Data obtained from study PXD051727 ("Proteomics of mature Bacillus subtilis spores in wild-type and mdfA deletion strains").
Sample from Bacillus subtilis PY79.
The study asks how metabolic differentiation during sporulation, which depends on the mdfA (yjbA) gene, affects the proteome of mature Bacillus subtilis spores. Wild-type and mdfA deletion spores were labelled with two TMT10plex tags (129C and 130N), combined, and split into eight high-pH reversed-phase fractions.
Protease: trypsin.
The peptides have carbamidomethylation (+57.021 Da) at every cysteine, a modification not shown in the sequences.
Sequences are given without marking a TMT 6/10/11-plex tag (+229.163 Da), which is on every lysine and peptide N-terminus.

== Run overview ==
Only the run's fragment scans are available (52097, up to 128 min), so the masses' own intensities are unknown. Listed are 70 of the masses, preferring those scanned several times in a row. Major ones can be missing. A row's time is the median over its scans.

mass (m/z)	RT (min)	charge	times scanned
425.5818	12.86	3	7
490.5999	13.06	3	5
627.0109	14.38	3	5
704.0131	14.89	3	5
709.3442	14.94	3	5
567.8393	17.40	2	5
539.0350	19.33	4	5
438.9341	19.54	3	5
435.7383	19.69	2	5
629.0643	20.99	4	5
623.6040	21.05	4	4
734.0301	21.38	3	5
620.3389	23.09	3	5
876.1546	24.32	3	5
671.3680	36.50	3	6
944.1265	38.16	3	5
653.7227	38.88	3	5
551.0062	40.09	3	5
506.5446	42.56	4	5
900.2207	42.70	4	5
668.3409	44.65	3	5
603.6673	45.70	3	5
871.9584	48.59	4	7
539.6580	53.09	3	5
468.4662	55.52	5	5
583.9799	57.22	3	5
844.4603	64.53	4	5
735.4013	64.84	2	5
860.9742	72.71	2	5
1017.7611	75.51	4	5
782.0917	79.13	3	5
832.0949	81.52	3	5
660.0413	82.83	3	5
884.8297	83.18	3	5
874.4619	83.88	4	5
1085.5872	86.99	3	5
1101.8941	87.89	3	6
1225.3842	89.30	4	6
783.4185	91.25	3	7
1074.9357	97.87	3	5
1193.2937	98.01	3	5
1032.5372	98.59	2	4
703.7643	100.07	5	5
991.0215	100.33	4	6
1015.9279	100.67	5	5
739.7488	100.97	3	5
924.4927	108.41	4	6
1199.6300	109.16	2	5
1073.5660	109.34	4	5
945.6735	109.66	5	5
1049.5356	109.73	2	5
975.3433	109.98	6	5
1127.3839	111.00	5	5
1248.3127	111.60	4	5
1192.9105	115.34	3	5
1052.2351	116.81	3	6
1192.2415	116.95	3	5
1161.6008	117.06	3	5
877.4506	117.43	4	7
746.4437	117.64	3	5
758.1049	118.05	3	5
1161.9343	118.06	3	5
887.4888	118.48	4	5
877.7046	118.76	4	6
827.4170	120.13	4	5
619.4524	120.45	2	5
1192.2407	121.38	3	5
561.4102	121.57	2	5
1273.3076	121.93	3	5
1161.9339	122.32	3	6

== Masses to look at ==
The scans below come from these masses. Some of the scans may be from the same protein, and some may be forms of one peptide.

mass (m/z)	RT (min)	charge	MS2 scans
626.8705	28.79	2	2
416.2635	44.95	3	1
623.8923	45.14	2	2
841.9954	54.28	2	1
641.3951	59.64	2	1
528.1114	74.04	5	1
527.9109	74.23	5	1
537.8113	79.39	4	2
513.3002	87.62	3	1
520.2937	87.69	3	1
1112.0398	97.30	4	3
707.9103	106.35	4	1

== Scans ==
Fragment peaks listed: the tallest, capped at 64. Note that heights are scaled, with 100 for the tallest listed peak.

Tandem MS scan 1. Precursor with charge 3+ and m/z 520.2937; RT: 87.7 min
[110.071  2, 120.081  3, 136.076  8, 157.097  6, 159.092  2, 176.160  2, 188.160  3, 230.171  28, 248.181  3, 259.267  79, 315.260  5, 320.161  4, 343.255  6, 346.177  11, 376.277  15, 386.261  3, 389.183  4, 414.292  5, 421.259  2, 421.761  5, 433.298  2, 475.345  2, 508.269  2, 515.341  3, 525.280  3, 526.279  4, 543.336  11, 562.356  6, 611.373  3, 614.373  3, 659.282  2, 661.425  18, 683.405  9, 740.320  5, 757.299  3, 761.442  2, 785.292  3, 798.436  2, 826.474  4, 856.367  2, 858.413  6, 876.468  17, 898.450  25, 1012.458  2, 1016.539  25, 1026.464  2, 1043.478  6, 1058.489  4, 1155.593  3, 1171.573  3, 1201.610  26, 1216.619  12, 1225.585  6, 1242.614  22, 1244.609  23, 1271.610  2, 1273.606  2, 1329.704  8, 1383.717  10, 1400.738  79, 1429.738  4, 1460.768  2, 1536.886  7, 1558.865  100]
Call: LAEAFDVWK with a sodium ion in place of a proton (+21.982 Da) (unlocalised) (prob. 0.90)
Explained peaks:
p 1558.87
tag ion 230.17
y6 1016.54
b6 898.45
y3 661.43
y1 376.28
y8 1216.62
b3 543.34
b1 343.26
y2 562.36
b2 414.29
a1 315.26
b4 614.37
a3 515.34
immonium F 120.08
immonium W 159.09
y4 798.44
b5 761.44

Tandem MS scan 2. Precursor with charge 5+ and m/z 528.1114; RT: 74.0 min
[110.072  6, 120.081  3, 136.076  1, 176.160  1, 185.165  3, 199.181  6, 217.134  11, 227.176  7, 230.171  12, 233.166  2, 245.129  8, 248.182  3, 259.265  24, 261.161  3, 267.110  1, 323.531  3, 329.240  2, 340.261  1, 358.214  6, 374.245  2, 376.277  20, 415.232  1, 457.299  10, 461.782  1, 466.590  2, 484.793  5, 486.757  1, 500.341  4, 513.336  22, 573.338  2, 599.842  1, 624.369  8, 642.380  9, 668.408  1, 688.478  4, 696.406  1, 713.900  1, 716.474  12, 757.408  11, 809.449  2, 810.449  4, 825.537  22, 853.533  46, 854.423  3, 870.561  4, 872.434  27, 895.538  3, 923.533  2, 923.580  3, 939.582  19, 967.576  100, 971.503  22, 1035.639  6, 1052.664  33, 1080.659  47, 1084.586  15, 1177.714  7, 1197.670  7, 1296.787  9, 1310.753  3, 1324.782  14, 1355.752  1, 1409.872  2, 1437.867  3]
Call: EKHNLPFLLLVDDEHK selected as M+2 (prob. 0.99)
Explained peaks:
b4 967.58
b5 1080.66
b3 853.53
a5 1052.66
y5 872.43
y6 971.50
a3 825.54
y2 513.34
y1 376.28
a4 939.58
y7 1084.59
b7 1324.78
b2 716.47
tag ion 230.17
y4 757.41
int(PF-CO) 217.13
a7 1296.79
y3 642.38
int(PF) 245.13
y3-H2O 624.37
y8 1197.67
b6 1177.71
int(LL) 227.18
immonium H 110.07
int(LPF) 358.21
int(LL-CO) 199.18
a2 688.48
immonium F 120.08
y9 1310.75
b8 1437.87
int(FL) 261.16
y5-H2O 854.42
int(FL-CO) 233.17
a8 1409.87
int(FLL) 374.25
int(LLL) 340.26
int(EH) 267.11

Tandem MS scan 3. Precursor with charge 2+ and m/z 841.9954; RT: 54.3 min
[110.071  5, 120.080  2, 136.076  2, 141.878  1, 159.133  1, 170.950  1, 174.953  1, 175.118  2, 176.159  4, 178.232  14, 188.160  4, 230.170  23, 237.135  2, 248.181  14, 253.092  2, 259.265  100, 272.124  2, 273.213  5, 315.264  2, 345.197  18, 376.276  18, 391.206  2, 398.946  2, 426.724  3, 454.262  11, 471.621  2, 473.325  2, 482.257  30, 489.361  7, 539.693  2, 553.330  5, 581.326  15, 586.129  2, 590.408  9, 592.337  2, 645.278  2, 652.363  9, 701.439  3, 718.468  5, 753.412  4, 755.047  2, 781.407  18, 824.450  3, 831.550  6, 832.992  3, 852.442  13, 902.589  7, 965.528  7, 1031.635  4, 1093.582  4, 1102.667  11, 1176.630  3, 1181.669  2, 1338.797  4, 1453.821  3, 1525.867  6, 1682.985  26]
Call: DHVAEALQTLK (prob. 0.99)
Explained peaks:
b2 482.26
p 1682.99
tag ion 230.17
y1 376.28
b1 345.20
b5 781.41
b3 581.33
b6 852.44
a2 454.26
y8 1102.67
b4 652.36
y3 590.41
y2 489.36
y6 902.59
b7 965.53
y5 831.55
a3 553.33
immonium H 110.07
y4 718.47
y7 1031.64
b8 1093.58
y10 1338.80
a5 753.41
b6 2+ 426.72
p-H2O 2+ 832.99
a6 824.45
b9-H2O 1176.63
y4-NH3 701.44
b5 2+ 391.21
int(AEA) 272.12
int(HV) 237.14

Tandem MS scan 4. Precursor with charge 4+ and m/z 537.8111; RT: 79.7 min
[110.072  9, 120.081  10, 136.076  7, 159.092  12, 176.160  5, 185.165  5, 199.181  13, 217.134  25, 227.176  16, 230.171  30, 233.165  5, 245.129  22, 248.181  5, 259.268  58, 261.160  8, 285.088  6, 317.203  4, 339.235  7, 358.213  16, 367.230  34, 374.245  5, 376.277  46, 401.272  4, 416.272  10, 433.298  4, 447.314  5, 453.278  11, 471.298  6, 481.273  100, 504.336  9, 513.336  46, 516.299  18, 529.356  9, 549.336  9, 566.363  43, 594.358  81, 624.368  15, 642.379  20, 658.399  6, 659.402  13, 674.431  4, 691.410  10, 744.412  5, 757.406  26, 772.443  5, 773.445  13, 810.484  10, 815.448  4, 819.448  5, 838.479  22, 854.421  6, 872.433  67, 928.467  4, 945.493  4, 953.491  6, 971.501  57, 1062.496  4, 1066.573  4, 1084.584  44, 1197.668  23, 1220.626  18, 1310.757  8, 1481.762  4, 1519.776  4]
Call: HNLPFLLLVDDEHK (prob. 0.99)
Explained peaks:
b2 481.27
b3 594.36
y5 872.43
y6 971.50
y2 513.34
y1 376.28
y7 1084.58
a3 566.36
b1 367.23
tag ion 230.17
y4 757.41
int(PF-CO) 217.13
y8 1197.67
b5 838.48
int(PF) 245.13
y3 642.38
int(LPF) 358.21
int(LL) 227.18
y3-H2O 624.37
int(LL-CO) 199.18
a2 453.28
immonium F 120.08
b4 691.41
a5 810.48
immonium H 110.07
y9 1310.76
int(FL) 261.16
a1 339.24
y6-H2O 953.49
int(LPFL) 471.30
y5-H2O 854.42
int(FL-CO) 233.17
int(FLL) 374.25
y7-H2O 1066.57

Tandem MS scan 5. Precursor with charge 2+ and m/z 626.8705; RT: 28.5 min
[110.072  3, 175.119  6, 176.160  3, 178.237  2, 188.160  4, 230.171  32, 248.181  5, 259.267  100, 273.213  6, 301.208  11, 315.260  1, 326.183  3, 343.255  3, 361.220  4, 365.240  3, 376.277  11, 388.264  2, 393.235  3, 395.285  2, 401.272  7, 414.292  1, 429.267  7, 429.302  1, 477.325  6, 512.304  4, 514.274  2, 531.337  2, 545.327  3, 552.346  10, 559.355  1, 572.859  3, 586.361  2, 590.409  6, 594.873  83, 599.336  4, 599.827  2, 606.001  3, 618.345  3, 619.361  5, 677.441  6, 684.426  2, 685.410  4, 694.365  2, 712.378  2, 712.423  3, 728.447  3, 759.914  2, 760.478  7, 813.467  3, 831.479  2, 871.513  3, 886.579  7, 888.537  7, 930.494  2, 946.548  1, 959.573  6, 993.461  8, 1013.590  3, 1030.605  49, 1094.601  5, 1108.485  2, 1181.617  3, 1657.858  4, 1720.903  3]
Call: AQM[Oxidation]SLTK (prob. 0.85)
Explained peaks:
p-CH4SO 2+ 594.87
tag ion 230.17
b1 301.21
y1 376.28
a2 401.27
y5-CH4SO 760.48
b2 429.27
y6-CH4SO 888.54
y4 677.44
a1 273.21
y2 477.33
y3 590.41
b3-CH4SO 512.30
b4-CH4SO 599.34
b5-CH4SO 712.42
b6-CH4SO 813.47

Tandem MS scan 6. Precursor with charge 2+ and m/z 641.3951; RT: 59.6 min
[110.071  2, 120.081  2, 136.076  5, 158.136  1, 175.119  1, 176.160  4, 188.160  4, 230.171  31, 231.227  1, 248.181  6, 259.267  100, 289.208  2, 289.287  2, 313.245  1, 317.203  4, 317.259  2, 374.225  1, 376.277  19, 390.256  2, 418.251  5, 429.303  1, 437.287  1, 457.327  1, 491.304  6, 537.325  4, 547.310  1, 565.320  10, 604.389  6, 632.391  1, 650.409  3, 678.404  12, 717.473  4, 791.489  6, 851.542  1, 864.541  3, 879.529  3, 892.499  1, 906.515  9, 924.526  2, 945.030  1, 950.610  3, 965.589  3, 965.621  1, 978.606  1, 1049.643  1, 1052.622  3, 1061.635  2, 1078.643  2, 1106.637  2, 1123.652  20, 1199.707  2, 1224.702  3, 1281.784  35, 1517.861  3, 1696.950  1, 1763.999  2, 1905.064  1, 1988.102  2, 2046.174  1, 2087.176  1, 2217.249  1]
Call: STFLIDK (prob. 0.99)
Explained peaks:
p 1281.78
tag ion 230.17
y1 376.28
b4 678.40
b3 565.32
b6 906.52
y2 491.30
y3 604.39
b5 791.49
b2 418.25
b1 317.20
a3 537.33
y4 717.47
a4 650.41
y5 864.54
y6 965.59
immonium F 120.08
a1 289.21
a2 390.26
b3-H2O 547.31
p-H2O 2+ 632.39

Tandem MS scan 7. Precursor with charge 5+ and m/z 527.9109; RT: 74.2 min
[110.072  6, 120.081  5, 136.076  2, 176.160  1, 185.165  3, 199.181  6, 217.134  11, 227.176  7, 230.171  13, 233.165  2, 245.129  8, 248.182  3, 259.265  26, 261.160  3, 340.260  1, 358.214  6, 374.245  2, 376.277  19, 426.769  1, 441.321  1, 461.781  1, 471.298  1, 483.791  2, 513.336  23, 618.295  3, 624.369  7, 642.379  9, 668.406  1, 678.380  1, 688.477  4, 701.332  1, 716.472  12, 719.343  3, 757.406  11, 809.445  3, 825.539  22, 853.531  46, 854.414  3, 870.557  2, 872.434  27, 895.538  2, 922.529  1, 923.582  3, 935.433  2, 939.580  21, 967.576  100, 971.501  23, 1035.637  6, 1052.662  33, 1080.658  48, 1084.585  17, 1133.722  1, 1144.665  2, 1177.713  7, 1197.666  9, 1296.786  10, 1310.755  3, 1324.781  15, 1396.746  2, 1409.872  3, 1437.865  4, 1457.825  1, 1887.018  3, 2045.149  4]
Call: EKHNLPFLLLVDDEHK selected as M+1 (prob. 0.99)
Explained peaks:
b4 967.58
b5 1080.66
b3 853.53
a5 1052.66
y5 872.43
y6 971.50
y2 513.34
a3 825.54
a4 939.58
y1 376.28
y7 1084.59
b7 1324.78
tag ion 230.17
b2 716.47
y4 757.41
int(PF-CO) 217.13
a7 1296.79
y8 1197.67
y3 642.38
int(PF) 245.13
b6 1177.71
y3-H2O 624.37
int(LL) 227.18
int(LPF) 358.21
immonium H 110.07
int(LL-CO) 199.18
immonium F 120.08
a2 688.48
b8 1437.87
y9 1310.76
int(FL) 261.16
a8 1409.87
int(FL-CO) 233.17
int(FLL) 374.25
int(LPFL) 471.30
y10 1457.83
int(LLL) 340.26

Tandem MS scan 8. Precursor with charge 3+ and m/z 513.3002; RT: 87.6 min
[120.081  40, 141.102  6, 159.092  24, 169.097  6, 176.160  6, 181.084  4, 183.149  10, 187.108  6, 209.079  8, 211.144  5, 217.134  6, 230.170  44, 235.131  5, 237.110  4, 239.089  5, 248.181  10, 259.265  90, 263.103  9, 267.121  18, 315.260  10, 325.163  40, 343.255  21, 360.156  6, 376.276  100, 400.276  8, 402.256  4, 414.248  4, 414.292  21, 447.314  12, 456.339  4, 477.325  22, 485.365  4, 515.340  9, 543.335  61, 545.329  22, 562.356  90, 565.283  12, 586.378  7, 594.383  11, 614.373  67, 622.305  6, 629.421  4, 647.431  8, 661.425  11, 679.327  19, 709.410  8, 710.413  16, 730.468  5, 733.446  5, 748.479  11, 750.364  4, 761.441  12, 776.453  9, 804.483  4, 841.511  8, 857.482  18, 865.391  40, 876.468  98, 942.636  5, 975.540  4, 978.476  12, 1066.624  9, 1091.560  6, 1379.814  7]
Call: LAEAFDVWK selected as M+1 (prob. 0.99)
Explained peaks:
y1 376.28
b6 876.47
y2 562.36
b4 614.37
b3 543.34
tag ion 230.17
immonium F 120.08
immonium W 159.09
y2-NH3 545.33
b1 343.26
b2 414.29
b5 761.44
y3 661.43
a1 315.26
y4 776.45
int(FD) 263.10
a3 515.34
a4 586.38
a5 733.45
b7 975.54

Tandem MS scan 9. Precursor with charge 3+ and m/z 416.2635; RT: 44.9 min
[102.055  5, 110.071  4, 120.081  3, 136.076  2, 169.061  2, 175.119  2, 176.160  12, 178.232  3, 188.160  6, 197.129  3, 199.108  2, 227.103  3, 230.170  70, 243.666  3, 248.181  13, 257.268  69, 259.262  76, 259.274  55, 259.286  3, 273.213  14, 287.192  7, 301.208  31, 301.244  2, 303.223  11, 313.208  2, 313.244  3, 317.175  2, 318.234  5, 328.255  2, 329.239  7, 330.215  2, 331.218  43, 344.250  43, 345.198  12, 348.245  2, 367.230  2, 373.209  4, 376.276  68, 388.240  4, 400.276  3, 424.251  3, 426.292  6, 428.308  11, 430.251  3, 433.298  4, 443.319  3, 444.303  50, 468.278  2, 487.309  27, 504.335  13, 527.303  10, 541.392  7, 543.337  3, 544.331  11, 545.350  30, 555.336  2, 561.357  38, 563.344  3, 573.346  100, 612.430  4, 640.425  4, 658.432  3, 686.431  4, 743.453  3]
Call: TIEIGQK (prob. 0.99)
Explained peaks:
b3 573.35
tag ion 230.17
y1 376.28
b2 444.30
b1 331.22
y3 561.36
a3 545.35
y2-NH3 487.31
y2 504.34
y3-NH3 544.33
a1 303.22
b2-H2O 426.29
immonium E 102.06
b4 686.43
b5 743.45
a4 658.43
b3-H2O 555.34

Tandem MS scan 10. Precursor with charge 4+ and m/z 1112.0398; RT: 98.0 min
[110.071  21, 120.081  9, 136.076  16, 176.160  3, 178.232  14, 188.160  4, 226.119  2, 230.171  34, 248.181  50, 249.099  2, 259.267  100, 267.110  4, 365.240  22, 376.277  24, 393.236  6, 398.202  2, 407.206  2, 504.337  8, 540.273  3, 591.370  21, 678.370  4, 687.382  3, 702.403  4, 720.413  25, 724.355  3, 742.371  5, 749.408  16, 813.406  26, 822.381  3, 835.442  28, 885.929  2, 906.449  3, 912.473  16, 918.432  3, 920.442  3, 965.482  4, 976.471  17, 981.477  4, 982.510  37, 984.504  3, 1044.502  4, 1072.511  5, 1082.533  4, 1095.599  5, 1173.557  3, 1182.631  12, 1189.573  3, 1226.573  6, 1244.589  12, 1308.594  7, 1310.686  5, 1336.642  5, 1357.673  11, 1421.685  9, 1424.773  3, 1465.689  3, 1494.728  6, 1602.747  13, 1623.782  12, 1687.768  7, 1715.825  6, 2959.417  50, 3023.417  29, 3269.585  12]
Call: unidentified

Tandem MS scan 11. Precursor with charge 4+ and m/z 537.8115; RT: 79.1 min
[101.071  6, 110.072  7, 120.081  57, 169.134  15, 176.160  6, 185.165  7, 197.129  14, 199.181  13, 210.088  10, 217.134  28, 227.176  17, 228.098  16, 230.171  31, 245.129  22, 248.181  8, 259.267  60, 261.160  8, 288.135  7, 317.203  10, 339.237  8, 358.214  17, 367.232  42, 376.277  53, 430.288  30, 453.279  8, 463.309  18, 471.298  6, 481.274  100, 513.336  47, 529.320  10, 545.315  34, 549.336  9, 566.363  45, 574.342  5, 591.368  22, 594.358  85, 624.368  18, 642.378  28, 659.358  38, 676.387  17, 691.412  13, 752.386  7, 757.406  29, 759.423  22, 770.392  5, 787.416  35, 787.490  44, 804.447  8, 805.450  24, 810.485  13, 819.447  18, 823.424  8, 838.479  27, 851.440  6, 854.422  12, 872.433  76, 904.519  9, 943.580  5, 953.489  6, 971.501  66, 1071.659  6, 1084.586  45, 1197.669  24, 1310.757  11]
Same precursor as scan 4. Recurring here: scan 4's y2, y3, y4, y5, y6, y7, y8 and y9.
Call: HNLPFLLLVDDEHK (prob. 0.99)
Explained peaks:
b2 481.27
b3 594.36
y5 872.43
y6 971.50
immonium F 120.08
y1 376.28
y2 513.34
y7 1084.59
a3 566.36
b1 367.23
tag ion 230.17
y4 757.41
int(PF-CO) 217.13
y3 642.38
b5 838.48
y8 1197.67
int(PF) 245.13
y3-H2O 624.37
int(LL) 227.18
int(LPF) 358.21
int(LL-CO) 199.18
a5 810.49
b4 691.41
y5-H2O 854.42
y9 1310.76
int(FL) 261.16
a2 453.28
a1 339.24
immonium H 110.07
y6-H2O 953.49
int(LPFL) 471.30

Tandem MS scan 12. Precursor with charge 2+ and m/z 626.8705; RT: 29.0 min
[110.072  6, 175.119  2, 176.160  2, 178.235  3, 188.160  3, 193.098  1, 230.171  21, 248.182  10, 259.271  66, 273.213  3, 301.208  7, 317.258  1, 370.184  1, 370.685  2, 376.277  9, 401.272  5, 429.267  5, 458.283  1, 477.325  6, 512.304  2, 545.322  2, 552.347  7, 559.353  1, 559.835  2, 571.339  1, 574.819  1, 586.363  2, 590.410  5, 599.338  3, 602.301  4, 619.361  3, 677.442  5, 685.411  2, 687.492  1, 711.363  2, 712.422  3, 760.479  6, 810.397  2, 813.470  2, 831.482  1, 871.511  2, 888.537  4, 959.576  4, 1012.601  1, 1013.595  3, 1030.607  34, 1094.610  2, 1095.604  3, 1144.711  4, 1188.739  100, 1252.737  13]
The same precursor as scan 5. Shared peaks include that scan's b1, b2, y1, y2, y3 and y4.
Call: AQM[Oxidation]SLTK (prob. 0.90)
Explained peaks:
tag ion 230.17
p 1252.74
y1 376.28
b1 301.21
y5-CH4SO 760.48
y2 477.33
b2 429.27
a2 401.27
y3 590.41
y4 677.44
y6-CH4SO 888.54
a1 273.21
b5-CH4SO 712.42
b4-CH4SO 599.34
b6-CH4SO 813.47
b3-CH4SO 512.30

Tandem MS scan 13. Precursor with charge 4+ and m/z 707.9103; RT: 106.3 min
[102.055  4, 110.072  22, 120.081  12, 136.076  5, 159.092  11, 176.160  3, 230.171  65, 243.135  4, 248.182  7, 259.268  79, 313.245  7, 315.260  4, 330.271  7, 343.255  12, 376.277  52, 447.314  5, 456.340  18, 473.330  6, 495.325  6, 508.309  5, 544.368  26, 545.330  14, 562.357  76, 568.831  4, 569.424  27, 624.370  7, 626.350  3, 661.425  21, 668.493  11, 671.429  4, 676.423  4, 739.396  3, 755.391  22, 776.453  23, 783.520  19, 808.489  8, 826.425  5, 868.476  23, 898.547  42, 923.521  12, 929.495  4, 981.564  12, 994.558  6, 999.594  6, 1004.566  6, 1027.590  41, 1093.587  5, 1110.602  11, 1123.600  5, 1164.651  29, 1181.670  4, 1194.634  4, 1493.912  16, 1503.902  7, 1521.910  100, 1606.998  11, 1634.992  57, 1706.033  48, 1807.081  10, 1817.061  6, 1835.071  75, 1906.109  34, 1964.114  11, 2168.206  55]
Relative to scan 1, the neutral mass is about 1269.75 Da heavier. Recurring here: scan 1's b1, y1, y2 and y3. Moved by the same mass: that scan's b6 to 2168.21 (b15 here).
Call: LLLVDDEHKLAEAFDVWK (prob. 0.99)
Explained peaks:
b9 1521.91
y2 562.36
b12 1835.07
tag ion 230.17
b10 1634.99
b15 2168.21
y1 376.28
b11 1706.03
b6 898.55
b7 1027.59
b13 1906.11
b8 1164.65
b3 569.42
y4 776.45
immonium H 110.07
y3 661.43
b5 783.52
b2 456.34
a9 1493.91
y2-NH3 545.33
y5 923.52
b1 343.26
immonium F 120.08
b4 668.49
immonium W 159.09
a10 1607.00
a12 1807.08
b9-H2O 1503.90
int(EHK) 624.37
int(HK) 495.33
a7 999.59
b12-H2O 1817.06
y6 994.56
y7 1123.60
int(KLAE) 671.43
y8 1194.63
a1 315.26
immonium E 102.06
int(DEHK) 739.40

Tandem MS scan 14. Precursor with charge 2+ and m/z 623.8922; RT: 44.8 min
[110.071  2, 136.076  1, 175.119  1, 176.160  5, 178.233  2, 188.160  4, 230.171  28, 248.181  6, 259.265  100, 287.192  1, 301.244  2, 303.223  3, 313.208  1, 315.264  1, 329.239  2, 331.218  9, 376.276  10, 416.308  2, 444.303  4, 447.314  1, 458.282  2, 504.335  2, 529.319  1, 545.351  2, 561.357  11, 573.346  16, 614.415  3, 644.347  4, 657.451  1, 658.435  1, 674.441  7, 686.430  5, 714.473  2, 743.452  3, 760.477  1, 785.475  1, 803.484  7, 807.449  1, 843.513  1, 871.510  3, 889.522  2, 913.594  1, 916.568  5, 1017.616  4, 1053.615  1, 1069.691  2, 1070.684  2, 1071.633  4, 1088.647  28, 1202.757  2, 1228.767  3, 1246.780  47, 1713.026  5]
The same neutral mass as scan 9, at another charge and at about the same time. Shared peaks include scan 9's b1, b2, b3, b4, b5, y1, y2 and y3.
Call: TIEIGQK (prob. 0.99)
Explained peaks:
p 1246.78
tag ion 230.17
b3 573.35
y3 561.36
y1 376.28
b1 331.22
y4 674.44
y5 803.48
y6 916.57
b4 686.43
b2 444.30
a1 303.22
b6 871.51
b5 743.45
a3 545.35
y2 504.34
a2 416.31
a6 843.51
y5-H2O 785.48
a4 658.44
Probably co-isolated: VEADGVKGPIAK, 3+, precursor 624.39. Ions: y2 447.31, b2 458.28, b3 529.32, b4 644.35, y4 657.45, y5 714.47

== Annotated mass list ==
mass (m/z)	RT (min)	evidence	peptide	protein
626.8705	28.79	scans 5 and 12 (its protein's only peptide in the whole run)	AQM[Oxidation]SLTK	ykyB (rests on one peptide)
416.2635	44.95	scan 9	TIEIGQK	ygaF
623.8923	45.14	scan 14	TIEIGQK	ygaF
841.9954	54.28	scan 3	DHVAEALQTLK	ygaF
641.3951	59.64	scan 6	STFLIDK	ygaF
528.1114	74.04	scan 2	EKHNLPFLLLVDDEHK selected as M+2	ygaF
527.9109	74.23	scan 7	EKHNLPFLLLVDDEHK selected as M+1	ygaF
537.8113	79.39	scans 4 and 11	HNLPFLLLVDDEHK	ygaF
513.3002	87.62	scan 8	LAEAFDVWK selected as M+1	ygaF
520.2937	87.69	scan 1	LAEAFDVWK with a sodium ion in place of a proton (+21.982 Da) (unlocalised)	ygaF
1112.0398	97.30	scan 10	unlabelled	-
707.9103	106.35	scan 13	LLLVDDEHKLAEAFDVWK	ygaF

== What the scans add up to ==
- Scans 1, 2, 3, 4, 6, 7, 8, 9, 11, 13 and 14: 7 peptides of Peroxiredoxin Bcp (ygaF, Q796Y8). These scans cover residues 2-8, 82-106, 121-127 and 142-152 of its 157 residues.